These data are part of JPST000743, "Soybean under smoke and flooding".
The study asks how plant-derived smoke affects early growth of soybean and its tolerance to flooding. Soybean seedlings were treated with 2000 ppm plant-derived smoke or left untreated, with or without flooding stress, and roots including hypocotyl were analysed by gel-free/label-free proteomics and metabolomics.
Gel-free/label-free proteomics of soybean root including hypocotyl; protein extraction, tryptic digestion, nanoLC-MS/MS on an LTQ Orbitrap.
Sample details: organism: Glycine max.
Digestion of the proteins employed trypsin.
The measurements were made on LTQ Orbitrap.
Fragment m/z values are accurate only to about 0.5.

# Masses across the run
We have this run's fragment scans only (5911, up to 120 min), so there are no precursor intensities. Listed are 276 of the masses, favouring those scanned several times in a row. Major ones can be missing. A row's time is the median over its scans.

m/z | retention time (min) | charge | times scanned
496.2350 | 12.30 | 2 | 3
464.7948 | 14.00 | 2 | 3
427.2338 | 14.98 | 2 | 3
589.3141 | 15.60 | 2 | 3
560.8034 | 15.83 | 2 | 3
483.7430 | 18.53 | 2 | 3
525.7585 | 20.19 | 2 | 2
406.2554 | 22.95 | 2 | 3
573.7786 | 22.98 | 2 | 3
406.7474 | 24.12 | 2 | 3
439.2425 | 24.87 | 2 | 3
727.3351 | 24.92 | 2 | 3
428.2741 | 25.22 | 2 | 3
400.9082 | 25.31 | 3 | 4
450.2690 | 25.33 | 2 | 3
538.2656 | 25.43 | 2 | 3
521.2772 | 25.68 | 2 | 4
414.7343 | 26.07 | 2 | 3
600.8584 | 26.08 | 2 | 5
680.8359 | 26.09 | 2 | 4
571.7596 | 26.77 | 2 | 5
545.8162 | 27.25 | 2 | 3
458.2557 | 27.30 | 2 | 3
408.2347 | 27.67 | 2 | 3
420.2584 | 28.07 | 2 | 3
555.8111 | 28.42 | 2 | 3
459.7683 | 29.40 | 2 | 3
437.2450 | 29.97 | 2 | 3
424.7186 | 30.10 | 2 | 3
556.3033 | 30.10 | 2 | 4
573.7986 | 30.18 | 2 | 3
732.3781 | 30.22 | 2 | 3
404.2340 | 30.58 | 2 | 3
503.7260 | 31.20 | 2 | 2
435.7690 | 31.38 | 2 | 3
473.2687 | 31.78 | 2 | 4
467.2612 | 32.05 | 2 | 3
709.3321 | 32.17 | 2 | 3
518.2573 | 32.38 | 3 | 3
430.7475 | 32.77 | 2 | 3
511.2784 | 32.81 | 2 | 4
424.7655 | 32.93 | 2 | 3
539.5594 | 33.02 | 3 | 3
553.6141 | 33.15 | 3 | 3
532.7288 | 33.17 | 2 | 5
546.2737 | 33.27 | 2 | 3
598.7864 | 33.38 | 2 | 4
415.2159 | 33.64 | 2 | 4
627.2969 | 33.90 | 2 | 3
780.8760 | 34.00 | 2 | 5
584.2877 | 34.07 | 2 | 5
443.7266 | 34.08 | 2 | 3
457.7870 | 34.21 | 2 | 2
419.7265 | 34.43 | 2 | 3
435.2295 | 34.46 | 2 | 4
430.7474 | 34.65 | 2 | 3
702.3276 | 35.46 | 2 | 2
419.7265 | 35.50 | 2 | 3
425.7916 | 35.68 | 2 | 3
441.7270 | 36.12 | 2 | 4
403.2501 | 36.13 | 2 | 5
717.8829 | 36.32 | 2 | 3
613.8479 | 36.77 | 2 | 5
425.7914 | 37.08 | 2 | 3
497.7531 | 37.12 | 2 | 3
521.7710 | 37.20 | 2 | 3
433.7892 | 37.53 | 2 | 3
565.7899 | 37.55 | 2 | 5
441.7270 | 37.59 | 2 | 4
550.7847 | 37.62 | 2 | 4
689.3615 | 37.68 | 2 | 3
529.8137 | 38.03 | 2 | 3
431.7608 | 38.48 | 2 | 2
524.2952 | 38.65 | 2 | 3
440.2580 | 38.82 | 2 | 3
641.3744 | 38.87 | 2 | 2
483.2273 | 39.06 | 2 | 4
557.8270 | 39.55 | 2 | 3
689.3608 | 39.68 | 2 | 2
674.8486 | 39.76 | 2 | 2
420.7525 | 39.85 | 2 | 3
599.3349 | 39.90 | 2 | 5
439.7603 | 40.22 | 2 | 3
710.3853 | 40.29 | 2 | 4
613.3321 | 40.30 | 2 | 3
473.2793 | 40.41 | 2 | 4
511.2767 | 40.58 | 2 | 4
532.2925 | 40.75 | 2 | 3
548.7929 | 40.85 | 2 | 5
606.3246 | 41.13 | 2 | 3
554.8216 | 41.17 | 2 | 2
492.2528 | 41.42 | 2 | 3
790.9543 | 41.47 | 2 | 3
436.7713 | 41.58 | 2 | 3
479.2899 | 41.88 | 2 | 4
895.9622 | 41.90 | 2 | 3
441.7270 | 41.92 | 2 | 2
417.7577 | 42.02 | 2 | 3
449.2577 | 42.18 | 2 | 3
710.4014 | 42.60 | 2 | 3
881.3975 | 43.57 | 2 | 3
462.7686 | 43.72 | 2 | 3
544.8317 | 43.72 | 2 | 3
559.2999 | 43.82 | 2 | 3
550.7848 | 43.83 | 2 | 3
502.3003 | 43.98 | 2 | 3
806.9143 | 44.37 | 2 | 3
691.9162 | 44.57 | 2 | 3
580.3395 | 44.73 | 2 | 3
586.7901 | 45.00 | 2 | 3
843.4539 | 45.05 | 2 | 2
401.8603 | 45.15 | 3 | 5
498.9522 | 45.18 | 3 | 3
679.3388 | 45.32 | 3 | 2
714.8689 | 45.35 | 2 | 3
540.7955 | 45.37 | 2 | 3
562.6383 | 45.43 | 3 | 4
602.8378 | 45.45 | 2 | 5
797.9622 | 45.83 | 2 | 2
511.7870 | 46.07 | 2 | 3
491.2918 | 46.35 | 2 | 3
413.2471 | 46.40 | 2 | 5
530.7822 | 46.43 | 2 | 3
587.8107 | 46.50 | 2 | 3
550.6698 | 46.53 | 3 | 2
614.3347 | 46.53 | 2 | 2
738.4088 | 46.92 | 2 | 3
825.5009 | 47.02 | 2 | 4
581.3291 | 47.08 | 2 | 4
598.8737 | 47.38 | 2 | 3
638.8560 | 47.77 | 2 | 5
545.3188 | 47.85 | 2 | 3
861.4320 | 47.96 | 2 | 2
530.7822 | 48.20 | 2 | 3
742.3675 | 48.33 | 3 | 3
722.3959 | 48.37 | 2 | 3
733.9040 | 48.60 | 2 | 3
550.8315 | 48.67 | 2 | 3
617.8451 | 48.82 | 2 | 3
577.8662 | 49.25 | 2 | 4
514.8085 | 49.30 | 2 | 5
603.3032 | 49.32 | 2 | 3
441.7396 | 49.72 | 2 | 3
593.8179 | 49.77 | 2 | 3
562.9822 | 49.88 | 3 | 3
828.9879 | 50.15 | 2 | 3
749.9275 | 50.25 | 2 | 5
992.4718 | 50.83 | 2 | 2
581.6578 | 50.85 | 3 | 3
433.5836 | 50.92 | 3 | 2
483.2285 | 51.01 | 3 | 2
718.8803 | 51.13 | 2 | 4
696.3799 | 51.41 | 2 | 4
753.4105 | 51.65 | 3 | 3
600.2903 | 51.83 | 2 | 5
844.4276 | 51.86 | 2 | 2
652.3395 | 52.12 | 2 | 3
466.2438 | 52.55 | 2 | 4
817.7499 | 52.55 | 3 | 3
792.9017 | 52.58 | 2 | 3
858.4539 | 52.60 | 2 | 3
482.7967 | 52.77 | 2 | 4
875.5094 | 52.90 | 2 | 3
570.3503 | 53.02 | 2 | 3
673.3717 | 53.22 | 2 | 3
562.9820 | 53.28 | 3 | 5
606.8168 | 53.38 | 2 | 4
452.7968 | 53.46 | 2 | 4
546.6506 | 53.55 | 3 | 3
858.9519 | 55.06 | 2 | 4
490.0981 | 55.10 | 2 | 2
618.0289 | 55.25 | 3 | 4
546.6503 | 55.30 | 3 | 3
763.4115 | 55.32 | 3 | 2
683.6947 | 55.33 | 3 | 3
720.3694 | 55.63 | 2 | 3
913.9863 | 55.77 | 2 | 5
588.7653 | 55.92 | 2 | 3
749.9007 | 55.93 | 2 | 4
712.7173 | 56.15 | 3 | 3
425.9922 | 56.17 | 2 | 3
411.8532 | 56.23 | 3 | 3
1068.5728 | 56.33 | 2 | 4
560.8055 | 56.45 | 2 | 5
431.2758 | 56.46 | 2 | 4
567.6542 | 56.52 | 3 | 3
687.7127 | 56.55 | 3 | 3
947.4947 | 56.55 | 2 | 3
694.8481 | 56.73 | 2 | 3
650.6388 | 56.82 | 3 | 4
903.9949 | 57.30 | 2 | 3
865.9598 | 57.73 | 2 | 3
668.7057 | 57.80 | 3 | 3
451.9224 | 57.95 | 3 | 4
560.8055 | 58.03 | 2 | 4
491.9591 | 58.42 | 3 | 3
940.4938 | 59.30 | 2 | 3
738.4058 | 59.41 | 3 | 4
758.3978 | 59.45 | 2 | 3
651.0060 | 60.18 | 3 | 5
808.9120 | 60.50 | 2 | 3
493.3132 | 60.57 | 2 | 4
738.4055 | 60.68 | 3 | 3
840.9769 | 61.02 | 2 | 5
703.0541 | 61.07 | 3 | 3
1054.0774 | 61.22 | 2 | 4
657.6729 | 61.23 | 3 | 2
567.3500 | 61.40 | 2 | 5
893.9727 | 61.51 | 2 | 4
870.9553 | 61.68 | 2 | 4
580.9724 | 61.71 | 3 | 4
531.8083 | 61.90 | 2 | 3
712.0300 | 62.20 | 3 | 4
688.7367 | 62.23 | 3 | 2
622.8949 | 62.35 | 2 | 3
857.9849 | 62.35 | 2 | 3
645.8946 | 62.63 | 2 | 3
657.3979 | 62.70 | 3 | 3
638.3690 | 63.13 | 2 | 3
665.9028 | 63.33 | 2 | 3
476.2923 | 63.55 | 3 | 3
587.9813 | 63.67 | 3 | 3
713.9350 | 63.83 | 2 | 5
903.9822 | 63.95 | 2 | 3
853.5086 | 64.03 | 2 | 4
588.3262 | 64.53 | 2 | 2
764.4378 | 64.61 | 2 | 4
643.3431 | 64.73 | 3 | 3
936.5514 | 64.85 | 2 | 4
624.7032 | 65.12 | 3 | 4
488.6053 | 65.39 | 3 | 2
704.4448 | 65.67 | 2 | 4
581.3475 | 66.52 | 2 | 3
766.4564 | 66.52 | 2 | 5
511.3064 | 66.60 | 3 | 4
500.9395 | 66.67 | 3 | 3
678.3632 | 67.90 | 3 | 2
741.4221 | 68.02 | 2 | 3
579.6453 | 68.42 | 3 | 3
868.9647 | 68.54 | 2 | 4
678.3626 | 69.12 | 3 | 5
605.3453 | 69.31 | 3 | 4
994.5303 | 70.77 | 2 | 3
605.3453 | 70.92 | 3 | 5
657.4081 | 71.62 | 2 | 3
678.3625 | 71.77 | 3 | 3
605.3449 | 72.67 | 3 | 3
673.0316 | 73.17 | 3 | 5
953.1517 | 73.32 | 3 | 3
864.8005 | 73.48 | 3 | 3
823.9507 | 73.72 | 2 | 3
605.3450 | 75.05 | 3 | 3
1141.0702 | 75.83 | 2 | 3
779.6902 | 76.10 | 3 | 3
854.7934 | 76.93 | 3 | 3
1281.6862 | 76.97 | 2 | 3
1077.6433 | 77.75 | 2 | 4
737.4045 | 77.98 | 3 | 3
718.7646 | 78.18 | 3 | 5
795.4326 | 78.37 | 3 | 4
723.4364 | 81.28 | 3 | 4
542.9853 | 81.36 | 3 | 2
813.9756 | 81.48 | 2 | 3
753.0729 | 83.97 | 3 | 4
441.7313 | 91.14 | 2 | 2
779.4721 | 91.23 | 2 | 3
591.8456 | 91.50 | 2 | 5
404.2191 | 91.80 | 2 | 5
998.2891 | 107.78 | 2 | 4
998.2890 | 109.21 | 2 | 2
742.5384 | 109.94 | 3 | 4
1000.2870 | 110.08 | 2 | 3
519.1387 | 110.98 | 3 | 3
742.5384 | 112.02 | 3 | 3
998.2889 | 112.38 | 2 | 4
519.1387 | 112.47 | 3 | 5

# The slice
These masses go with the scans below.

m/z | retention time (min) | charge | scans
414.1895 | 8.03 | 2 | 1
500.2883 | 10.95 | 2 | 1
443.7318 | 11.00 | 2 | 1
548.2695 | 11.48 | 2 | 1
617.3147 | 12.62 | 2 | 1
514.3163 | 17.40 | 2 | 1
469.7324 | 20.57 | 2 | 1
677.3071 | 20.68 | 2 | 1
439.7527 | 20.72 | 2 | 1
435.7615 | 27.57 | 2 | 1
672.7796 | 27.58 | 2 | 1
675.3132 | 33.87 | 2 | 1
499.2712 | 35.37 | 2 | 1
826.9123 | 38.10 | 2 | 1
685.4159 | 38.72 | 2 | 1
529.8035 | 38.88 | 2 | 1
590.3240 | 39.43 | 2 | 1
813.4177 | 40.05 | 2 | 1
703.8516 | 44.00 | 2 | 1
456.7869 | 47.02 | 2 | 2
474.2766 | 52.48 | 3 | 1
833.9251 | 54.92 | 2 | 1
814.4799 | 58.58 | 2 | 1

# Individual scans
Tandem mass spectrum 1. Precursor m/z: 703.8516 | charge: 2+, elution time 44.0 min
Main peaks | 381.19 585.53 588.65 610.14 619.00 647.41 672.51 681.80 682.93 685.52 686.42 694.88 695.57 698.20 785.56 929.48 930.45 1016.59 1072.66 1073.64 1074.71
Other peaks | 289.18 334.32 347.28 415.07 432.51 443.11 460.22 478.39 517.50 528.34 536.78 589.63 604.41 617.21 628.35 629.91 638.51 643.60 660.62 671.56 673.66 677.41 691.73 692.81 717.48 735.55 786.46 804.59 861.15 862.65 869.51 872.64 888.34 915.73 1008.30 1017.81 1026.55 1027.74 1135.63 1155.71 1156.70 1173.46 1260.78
Top candidate: IGYGSGSISGFFSK (confidence 0.99)
Fragment assignments: 694.88: prec-H2O++; 619.00: y12++; 1073.64: y11; 929.48: y9; 672.51: y6; 1016.59: y10; 585.53: y5; 647.41: y13++; 610.14: y12-H2O++; 381.19: y3; 1074.71: y11 M+1; 785.56: y7; 930.45: y9 M+1; 717.48: b8-H2O; 872.64: y8; 673.66: y6 M+1; 804.59: b9-H2O; 604.41: b7-H2O; 517.50: b6-H2O; 1155.71: b12-H2O; 478.39: b5; 1026.55: b11; 1156.70: b12-H2O M+1; 786.46: y7 M+1; 334.32: b3; 735.55: b8; 1260.78: b13; 460.22: b5-H2O; 528.34: y4

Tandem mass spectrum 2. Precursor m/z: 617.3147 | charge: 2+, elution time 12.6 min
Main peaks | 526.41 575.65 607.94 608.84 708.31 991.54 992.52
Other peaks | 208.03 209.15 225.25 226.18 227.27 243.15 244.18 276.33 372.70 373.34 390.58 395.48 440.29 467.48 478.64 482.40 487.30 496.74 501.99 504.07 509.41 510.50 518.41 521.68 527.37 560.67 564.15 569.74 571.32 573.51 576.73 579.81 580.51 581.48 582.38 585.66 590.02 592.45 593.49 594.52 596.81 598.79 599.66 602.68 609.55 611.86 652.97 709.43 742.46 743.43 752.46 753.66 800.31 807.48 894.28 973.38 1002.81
Top candidate: NKPSVPESGYR (confidence 0.99)
Fragment assignments: 991.54: y9; 992.52: y9 M+1; 708.31: y6; 526.41: b5; 226.18: b2-NH3; 243.15: b2; 225.25: b2-H2O; 482.40: y4; 709.43: y6 M+1; 593.49: y5-H2O; 560.67: y10++; 752.46: b7; 807.48: y7; 527.37: b5 M+1

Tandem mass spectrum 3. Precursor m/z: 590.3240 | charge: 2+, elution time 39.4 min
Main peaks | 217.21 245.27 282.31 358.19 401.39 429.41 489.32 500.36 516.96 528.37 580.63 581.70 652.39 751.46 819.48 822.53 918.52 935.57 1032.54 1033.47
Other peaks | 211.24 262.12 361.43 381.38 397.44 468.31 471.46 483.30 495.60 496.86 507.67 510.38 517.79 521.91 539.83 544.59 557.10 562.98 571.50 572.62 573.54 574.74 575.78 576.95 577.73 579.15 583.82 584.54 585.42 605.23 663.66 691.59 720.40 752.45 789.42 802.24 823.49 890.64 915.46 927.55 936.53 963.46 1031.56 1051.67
Top candidate: FPLAVYQVDK (confidence 0.99)
Fragment assignments: 822.53: y7; 935.57: y8; 516.96: y9++; 751.46: y6; 652.39: y5; 528.37: b5; 1033.47: b9; 429.41: b4; 581.70: prec-H2O++; 245.27: b2; 918.52: b8; 500.36: a5; 358.19: b3; 489.32: y4; 217.21: a2; 401.39: a4; 819.48: b7; 1032.54: y9; 262.12: y2; 691.59: b6; 361.43: y3; 936.53: y8 M+1; 752.45: y6 M+1; 510.38: b5-H2O; 823.49: y7 M+1

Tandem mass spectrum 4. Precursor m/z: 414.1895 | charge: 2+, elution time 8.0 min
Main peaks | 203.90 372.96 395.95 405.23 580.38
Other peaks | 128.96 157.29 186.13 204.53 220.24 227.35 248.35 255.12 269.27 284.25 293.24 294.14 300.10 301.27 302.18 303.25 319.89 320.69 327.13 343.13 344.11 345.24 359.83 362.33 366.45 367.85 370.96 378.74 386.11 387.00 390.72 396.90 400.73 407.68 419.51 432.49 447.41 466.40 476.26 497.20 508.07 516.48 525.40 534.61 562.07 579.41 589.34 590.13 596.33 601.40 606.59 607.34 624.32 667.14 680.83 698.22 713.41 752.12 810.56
Top candidate: C[+57.0215]SNYVGK (confidence 0.99)
Fragment assignments: 405.23: prec-H2O++; 580.38: y5; 607.34: b5-NH3; 624.32: b5; 303.25: y3; 344.11: b3-H2O; 220.24: a2; 186.13: y2-H2O; 466.40: y4

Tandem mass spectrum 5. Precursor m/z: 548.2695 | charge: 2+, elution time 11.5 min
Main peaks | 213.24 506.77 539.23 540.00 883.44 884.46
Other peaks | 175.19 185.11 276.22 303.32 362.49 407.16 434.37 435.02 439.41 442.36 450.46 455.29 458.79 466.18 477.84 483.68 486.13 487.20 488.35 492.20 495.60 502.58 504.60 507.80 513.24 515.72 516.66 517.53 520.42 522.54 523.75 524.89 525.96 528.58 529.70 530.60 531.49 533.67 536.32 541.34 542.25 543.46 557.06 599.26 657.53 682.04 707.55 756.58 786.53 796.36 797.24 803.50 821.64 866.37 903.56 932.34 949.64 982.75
Top candidate: LVSNENYEK (confidence 0.99)
Fragment assignments: 883.44: y7; 539.23: prec-H2O++; 884.46: y7 M+1; 213.24: b2; 185.11: a2; 932.34: b8-NH3; 796.36: y6; 442.36: y7++; 439.41: y3; 949.64: b8; 866.37: y7-NH3; 797.24: y6 M+1

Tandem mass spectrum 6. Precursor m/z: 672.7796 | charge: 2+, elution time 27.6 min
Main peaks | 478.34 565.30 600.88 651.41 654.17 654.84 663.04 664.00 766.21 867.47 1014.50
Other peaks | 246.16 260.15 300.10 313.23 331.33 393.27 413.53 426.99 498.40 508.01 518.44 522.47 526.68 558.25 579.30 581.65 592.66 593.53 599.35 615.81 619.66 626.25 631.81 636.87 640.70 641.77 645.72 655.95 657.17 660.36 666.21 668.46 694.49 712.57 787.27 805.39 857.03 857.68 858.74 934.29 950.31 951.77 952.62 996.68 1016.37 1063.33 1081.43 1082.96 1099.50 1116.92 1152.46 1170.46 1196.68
Top candidate: SGWM[+15.9949]TDEEFAR (confidence 0.99)
Fragment assignments: 664.00: prec-H2O++; 867.47: y7; 1014.50: y8; 600.88: y9++; 651.41: y5; 478.34: b4; 393.27: y3; 522.47: y4; 1152.46: b10-H2O; 1170.46: b10; 331.33: b3; 805.39: b7-H2O; 313.23: b3-H2O; 246.16: y2; 1099.50: b9; 579.30: b5; 1081.43: b9-H2O

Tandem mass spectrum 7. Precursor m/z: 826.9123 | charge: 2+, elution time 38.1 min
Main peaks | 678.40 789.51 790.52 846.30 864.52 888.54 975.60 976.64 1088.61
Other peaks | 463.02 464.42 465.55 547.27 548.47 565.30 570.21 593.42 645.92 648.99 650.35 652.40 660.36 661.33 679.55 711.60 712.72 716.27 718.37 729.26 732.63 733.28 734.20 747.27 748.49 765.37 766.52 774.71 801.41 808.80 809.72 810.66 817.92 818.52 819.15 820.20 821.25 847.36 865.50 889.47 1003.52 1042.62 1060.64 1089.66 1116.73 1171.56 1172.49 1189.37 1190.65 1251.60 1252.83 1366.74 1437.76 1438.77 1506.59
Top candidate: SQADYISVPVEGPYK (confidence 0.99)
Fragment assignments: 789.51: y7; 864.52: b8; 975.60: y9; 790.52: y7 M+1; 678.40: b6; 888.54: y8; 1088.61: y10; 976.64: y9 M+1; 865.50: b8 M+1; 817.92: prec-H2O++; 1089.66: y10 M+1; 765.37: b7; 565.30: b5; 464.42: y4; 1251.60: y11; 660.36: b6-H2O; 679.55: b6 M+1; 1171.56: b11-H2O; 889.47: y8 M+1; 1437.76: y13; 593.42: y5; 1438.77: y13 M+1; 547.27: b5-H2O; 1366.74: y12; 1060.64: b10; 766.52: b7 M+1; 1172.49: b11-H2O M+1; 1042.62: b10-H2O; 465.55: y4 M+1

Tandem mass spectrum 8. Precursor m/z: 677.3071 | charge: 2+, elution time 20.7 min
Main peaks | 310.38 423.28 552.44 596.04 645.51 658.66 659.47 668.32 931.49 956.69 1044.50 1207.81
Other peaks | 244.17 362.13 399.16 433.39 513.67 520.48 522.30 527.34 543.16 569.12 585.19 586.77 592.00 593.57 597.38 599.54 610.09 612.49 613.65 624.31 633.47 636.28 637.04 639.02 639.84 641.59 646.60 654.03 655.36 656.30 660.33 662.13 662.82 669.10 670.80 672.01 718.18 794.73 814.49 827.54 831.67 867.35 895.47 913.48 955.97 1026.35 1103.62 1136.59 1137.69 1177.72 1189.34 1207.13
Top candidate: YSM[+15.9949]EMSSVIYK (confidence 0.99)
Fragment assignments: 668.32: prec-H2O++; 1044.50: b9; 552.44: y9++; 423.28: y3; 310.38: y2; 596.04: y10++; 1207.81: b10; 956.69: y8; 931.49: b8; 522.30: y4; 827.54: y7; 913.48: b8-H2O; 527.34: b4; 1103.62: y9; 814.49: b7-H2O

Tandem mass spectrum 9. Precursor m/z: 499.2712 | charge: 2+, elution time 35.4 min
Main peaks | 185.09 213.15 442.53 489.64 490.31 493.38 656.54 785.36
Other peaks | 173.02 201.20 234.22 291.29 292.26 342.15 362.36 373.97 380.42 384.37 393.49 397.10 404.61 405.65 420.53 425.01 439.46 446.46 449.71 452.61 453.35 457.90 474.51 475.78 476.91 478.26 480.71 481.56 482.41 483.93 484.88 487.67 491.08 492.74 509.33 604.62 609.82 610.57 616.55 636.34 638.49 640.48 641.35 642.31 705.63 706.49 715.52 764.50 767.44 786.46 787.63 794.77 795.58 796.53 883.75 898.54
Top candidate: VIEFFQSK (confidence 0.99)
Fragment assignments: 785.36: y6; 656.54: y5; 490.31: prec-H2O++; 213.15: b2; 185.09: a2; 786.46: y6 M+1; 342.15: b3; 509.33: y4; 764.50: b6; 393.49: y6++; 449.71: y7++

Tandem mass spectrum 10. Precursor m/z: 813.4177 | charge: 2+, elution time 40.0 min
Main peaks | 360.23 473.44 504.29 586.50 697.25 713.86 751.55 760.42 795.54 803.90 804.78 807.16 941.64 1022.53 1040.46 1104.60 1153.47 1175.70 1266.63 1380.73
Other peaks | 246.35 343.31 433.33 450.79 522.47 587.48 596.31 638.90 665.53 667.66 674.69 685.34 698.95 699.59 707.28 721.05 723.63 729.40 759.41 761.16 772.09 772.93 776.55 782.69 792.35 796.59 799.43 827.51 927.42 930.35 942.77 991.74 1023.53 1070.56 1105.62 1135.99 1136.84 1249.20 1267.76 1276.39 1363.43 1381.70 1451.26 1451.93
Top candidate: YDATAYNQIILNAR (confidence 0.99)
Fragment assignments: 804.78: prec-H2O++; 473.44: y4; 1104.60: y9; 586.50: y5; 1266.63: b11; 1153.47: b10; 941.64: y8; 1040.46: b9; 360.23: y3; 1175.70: y10; 1380.73: b12; 1022.53: b9-H2O; 504.29: b5-H2O; 587.48: y5 M+1; 674.69: y12++; 827.51: y7; 799.43: b7; 1267.76: b11 M+1; 699.59: y6; 1105.62: y9 M+1; 685.34: b6; 433.33: b4-H2O; 942.77: y8 M+1; 927.42: b8; 638.90: y11++; 1381.70: b12 M+1

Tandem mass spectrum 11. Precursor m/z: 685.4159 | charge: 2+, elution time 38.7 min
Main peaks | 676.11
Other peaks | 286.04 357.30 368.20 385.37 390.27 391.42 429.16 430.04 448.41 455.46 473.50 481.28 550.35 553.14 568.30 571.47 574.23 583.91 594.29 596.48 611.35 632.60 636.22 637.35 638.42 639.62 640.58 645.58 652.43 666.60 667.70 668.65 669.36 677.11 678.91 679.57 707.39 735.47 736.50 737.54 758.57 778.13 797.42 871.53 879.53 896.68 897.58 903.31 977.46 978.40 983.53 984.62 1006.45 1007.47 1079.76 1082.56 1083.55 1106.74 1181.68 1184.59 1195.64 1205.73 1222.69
Top candidate: QQQLLLATQVVK via the M+1 peak (confidence 0.50) / QQQILLATQVVK via the M+1 peak (confidence 0.50)
Fragment assignments under the best match: 676.11: prec-H2O++; 645.58: y6; 594.29: b5-NH3; 758.57: y7; 481.28: b4-NH3; 611.35: b5; 1205.73: b11-NH3; 707.39: b6-NH3; 473.50: y4; 385.37: b3; 871.53: y8; 879.53: b8-NH3

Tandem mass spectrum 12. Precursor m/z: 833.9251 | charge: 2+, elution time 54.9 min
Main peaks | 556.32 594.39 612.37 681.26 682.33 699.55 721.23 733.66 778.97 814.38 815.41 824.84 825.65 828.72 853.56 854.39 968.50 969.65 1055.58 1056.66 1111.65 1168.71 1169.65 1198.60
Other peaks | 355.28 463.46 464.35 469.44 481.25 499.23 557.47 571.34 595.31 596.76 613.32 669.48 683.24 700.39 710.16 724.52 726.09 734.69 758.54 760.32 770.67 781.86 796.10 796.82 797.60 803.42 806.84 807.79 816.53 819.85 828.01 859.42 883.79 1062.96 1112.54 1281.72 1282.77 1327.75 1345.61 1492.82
Top candidate: SNPSLLSDPSLSFFR (confidence 0.99)
Fragment assignments: 733.66: y13++; 1055.58: y9; 853.56: y7; 824.84: prec-H2O++; 814.38: b8; 1168.71: y10; 968.50: y8; 1056.66: y9 M+1; 556.32: y4; 699.55: b7; 612.37: b6; 969.65: y8 M+1; 1169.65: y10 M+1; 815.41: b8 M+1; 594.39: b6-H2O; 1111.65: b11; 854.39: y7 M+1; 1198.60: b12; 681.26: b7-H2O; 481.25: b5-H2O; 1492.82: b14; 1112.54: b11 M+1; 499.23: b5; 669.48: y5; 469.44: y3; 700.39: b7 M+1; 557.47: y4 M+1; 1327.75: b13-H2O; 1281.72: y11; 613.32: b6 M+1; 1345.61: b13

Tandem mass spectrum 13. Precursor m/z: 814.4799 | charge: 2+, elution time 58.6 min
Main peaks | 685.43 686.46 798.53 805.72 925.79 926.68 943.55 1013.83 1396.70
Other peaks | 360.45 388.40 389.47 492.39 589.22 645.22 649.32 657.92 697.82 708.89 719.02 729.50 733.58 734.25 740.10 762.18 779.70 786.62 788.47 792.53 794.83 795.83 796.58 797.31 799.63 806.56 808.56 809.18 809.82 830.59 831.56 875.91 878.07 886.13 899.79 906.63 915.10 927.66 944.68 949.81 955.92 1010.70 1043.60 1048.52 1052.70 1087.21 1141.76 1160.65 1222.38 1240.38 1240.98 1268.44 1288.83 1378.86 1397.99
Top candidate: LLIFQNTLPSLGVGR (confidence 0.99)
Fragment assignments: 685.43: y7; 805.72: prec-H2O++; 943.55: b8; 926.68: b8-NH3; 686.46: y7 M+1; 798.53: y8; 925.79: b8-H2O; 1396.70: b13; 1013.83: y10; 899.79: y9; 927.66: b8-NH3 M+1; 388.40: y4; 944.68: b8 M+1; 1240.98: b11; 1288.83: y12; 830.59: b7; 1378.86: b13-H2O; 799.63: y8 M+1; 729.50: b6; 389.47: y4 M+1; 1141.76: y11

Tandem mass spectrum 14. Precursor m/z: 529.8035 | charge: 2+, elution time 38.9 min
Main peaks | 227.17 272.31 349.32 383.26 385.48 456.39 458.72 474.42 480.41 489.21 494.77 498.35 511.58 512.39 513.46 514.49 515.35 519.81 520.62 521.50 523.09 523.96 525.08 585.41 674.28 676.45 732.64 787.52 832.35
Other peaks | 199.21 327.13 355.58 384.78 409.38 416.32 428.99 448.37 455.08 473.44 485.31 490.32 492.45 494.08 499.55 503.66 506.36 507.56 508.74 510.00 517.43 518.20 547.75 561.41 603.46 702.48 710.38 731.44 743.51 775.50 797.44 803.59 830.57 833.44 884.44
Top candidate: AAIAFEAIPR (confidence 0.50) / AALAFEAIPR (confidence 0.50)
Fragment assignments under the best match: 787.52: b8; 272.31: y2; 520.62: prec-H2O++; 385.48: y3; 732.64: y6; 456.39: y4; 585.41: y5 or b6-H2O; 474.42: b5; 803.59: y7; 603.46: b6

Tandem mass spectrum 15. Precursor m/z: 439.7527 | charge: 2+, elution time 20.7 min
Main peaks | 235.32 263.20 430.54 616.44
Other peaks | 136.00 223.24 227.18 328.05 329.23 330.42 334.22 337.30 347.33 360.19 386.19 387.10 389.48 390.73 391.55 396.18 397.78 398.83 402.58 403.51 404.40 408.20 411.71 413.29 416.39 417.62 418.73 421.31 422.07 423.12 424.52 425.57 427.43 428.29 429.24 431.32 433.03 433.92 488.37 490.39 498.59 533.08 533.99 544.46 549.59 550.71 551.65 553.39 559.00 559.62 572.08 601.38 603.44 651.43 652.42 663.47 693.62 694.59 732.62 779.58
Top candidate: VYGAVLEK (confidence 0.99)
Fragment assignments: 616.44: y6; 430.54: prec-H2O++; 263.20: b2; 235.32: a2; 779.58: y7; 136.00: imm. Y; 488.37: y4

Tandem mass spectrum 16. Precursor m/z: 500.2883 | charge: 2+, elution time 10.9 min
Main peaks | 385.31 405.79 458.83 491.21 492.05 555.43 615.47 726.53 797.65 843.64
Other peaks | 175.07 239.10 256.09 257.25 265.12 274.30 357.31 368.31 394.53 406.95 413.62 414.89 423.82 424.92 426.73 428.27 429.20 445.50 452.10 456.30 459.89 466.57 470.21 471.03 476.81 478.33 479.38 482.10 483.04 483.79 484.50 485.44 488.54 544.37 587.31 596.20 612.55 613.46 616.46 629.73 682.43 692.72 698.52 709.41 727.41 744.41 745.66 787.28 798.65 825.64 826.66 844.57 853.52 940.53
Top candidate: RVEAVGNVR (confidence 0.99)
Fragment assignments: 491.21: prec-H2O++; 615.47: y6; 726.53: b7; 843.64: y8; 385.31: b3; 797.65: a8; 555.43: b5; 825.64: b8; 744.41: y7; 175.07: y1; 709.41: b7-NH3; 445.50: y4; 456.30: b4; 844.57: y8 M+1; 544.37: y5; 612.55: b6; 274.30: y2; 616.46: y6 M+1; 368.31: b3-NH3; 357.31: a3

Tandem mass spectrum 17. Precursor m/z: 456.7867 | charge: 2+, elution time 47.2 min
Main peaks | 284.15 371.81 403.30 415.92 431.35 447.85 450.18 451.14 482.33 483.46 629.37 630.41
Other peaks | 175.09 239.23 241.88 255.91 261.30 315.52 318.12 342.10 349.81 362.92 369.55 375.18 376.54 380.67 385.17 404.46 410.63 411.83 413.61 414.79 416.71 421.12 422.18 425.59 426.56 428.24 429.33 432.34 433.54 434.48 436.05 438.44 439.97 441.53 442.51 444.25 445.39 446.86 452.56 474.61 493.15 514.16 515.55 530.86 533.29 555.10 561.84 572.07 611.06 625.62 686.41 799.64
Top candidate: LGIFPPLR (confidence 0.99)
Fragment assignments: 482.33: y4; 629.37: y5; 431.35: b4; 447.85: prec-H2O++; 403.30: a4; 371.81: y6++; 630.41: y5 M+1; 284.15: b3; 483.46: y4 M+1; 432.34: b4 M+1; 175.09: y1; 385.17: y3

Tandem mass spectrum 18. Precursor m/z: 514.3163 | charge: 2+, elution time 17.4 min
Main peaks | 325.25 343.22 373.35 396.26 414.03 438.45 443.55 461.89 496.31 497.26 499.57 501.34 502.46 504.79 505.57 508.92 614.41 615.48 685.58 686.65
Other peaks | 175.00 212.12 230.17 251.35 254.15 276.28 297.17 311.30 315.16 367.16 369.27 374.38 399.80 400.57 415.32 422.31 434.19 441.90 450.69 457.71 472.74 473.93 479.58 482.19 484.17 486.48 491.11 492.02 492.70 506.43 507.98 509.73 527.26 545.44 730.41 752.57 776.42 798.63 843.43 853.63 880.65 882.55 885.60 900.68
Top candidate: AASLALKPTR (confidence 0.99)
Fragment assignments: 505.57: prec-H2O++; 443.55: y8++; 373.35: y3; 614.41: y5; 685.58: y6; 501.34: y4; 414.03: b5; 615.48: y5 M+1; 325.25: b4-H2O; 686.65: y6 M+1; 502.46: y4 M+1; 396.26: b5-H2O; 343.22: b4; 527.26: b6; 374.38: y3 M+1; 175.00: y1; 885.60: y8; 230.17: b3; 798.63: y7; 276.28: y2; 752.57: b8; 853.63: b9; 212.12: b3-H2O; 315.16: a4

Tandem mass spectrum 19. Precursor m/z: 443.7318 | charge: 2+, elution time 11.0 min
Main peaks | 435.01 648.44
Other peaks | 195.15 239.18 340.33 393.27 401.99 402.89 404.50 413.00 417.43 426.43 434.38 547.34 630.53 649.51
Top candidate: THTLC[+57.0215]VR (confidence 0.99)
Fragment assignments: 435.01: prec-H2O++; 648.44: y5; 239.18: b2; 649.51: y5 M+1; 547.34: y4; 434.38: y3

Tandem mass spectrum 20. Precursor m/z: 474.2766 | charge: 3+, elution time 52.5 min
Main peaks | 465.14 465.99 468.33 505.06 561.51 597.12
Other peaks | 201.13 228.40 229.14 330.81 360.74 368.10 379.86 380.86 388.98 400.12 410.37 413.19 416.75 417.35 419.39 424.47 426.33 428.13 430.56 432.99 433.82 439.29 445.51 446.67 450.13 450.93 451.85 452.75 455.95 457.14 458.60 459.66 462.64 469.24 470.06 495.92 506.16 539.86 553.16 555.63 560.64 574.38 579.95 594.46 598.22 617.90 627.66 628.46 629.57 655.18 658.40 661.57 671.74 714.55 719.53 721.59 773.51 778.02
Top candidate: DIALAHILALENK (confidence 0.65)
Fragment assignments: 597.12: y11++; 468.33: prec-H2O+++; 505.06: y9++; 561.51: y10++; 574.38: y5; 459.66: b9++; 201.13: a2; 229.14: b2; 424.47: b8++; 413.19: b4

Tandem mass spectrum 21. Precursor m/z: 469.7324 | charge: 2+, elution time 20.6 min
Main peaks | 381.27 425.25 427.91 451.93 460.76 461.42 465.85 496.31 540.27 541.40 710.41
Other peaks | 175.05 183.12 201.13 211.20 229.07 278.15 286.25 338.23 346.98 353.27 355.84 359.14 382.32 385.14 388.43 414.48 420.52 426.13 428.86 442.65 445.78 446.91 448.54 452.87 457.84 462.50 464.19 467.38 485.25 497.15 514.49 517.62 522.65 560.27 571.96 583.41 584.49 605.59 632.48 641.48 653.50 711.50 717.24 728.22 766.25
Top candidate: EVGLDSYR (confidence 0.99)
Fragment assignments: 460.76: prec-H2O++; 540.27: y4; 381.27: b4-H2O; 425.25: y3; 710.41: y6; 496.31: b5-H2O; 541.40: y4 M+1; 355.84: y6++; 338.23: y2; 583.41: b6-H2O; 711.50: y6 M+1; 175.05: y1; 286.25: b3; 229.07: b2; 497.15: b5-H2O M+1; 382.32: b4-H2O M+1; 584.49: b6-H2O M+1; 426.13: y3 M+1

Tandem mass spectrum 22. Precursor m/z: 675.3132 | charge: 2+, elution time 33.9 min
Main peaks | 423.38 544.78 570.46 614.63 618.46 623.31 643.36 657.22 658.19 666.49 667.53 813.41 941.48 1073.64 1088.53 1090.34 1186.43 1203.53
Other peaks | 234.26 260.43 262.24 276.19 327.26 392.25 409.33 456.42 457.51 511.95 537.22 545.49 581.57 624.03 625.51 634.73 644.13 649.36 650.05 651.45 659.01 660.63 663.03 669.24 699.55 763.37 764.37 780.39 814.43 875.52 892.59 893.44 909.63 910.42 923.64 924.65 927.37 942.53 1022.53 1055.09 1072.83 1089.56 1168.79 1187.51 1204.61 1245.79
Top candidate: NFM[+15.9949]QNEFYLK (confidence 0.99)
Fragment assignments: 666.49: prec-H2O++; 1088.53: y8; 544.78: y8++; 618.46: y9++; 941.48: y7; 1203.53: b9; 623.31: a5; 813.41: y6; 570.46: y4; 423.38: y3; 1186.43: b9-NH3; 1090.34: b8; 260.43: y2; 780.39: b6; 537.22: b4; 1089.56: y8 M+1; 910.42: b7-NH3; 409.33: b3; 927.37: b7; 699.55: y5; 234.26: a2; 942.53: y7 M+1; 262.24: b2; 1187.51: b9-NH3 M+1; 763.37: b6-NH3; 814.43: y6 M+1; 651.45: b5; 1204.61: b9 M+1; 392.25: b3-NH3; 764.37: b6-NH3 M+1

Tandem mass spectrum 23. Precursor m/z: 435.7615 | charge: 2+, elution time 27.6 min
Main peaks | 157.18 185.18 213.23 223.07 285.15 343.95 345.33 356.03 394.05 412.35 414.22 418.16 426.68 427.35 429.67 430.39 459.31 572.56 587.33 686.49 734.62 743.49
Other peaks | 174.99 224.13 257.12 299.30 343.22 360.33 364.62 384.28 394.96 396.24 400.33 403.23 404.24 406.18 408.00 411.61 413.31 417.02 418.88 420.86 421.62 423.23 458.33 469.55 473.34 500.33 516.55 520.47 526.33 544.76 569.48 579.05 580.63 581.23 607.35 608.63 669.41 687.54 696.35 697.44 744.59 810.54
Top candidate: AININGLR (confidence 0.99)
Fragment assignments: 686.49: y6; 426.68: prec-H2O++; 459.31: y4; 185.18: b2; 412.35: b4; 572.56: y5; 157.18: a2 or y1-H2O; 345.33: y3; 343.95: y6++; 687.54: y6 M+1; 299.30: b3; 526.33: b5; 669.41: y6-NH3; 400.33: y7++

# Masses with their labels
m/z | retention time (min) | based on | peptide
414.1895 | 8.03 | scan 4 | C[+57.0215]SNYVGK
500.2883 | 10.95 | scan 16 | RVEAVGNVR
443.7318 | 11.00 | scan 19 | THTLC[+57.0215]VR
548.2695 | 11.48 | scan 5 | LVSNENYEK
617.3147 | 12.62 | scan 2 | NKPSVPESGYR
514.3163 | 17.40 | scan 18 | AASLALKPTR
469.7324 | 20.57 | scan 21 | EVGLDSYR
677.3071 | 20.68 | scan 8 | YSM[+15.9949]EMSSVIYK
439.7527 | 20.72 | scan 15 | VYGAVLEK
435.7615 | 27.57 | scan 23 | AININGLR
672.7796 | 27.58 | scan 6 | SGWM[+15.9949]TDEEFAR
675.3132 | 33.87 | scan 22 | NFM[+15.9949]QNEFYLK
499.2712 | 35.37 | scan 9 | VIEFFQSK
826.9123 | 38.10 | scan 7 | SQADYISVPVEGPYK
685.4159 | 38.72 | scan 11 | QQQLLLATQVVK via the M+1 peak (I or L uncertain)
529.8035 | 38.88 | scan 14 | AAIAFEAIPR (I or L uncertain)
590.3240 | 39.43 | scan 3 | FPLAVYQVDK
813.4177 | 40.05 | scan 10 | YDATAYNQIILNAR
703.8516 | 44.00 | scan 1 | IGYGSGSISGFFSK
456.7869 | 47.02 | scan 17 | LGIFPPLR
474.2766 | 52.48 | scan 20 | DIALAHILALENK (uncertain)
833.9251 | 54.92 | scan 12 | SNPSLLSDPSLSFFR
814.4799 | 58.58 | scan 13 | LLIFQNTLPSLGVGR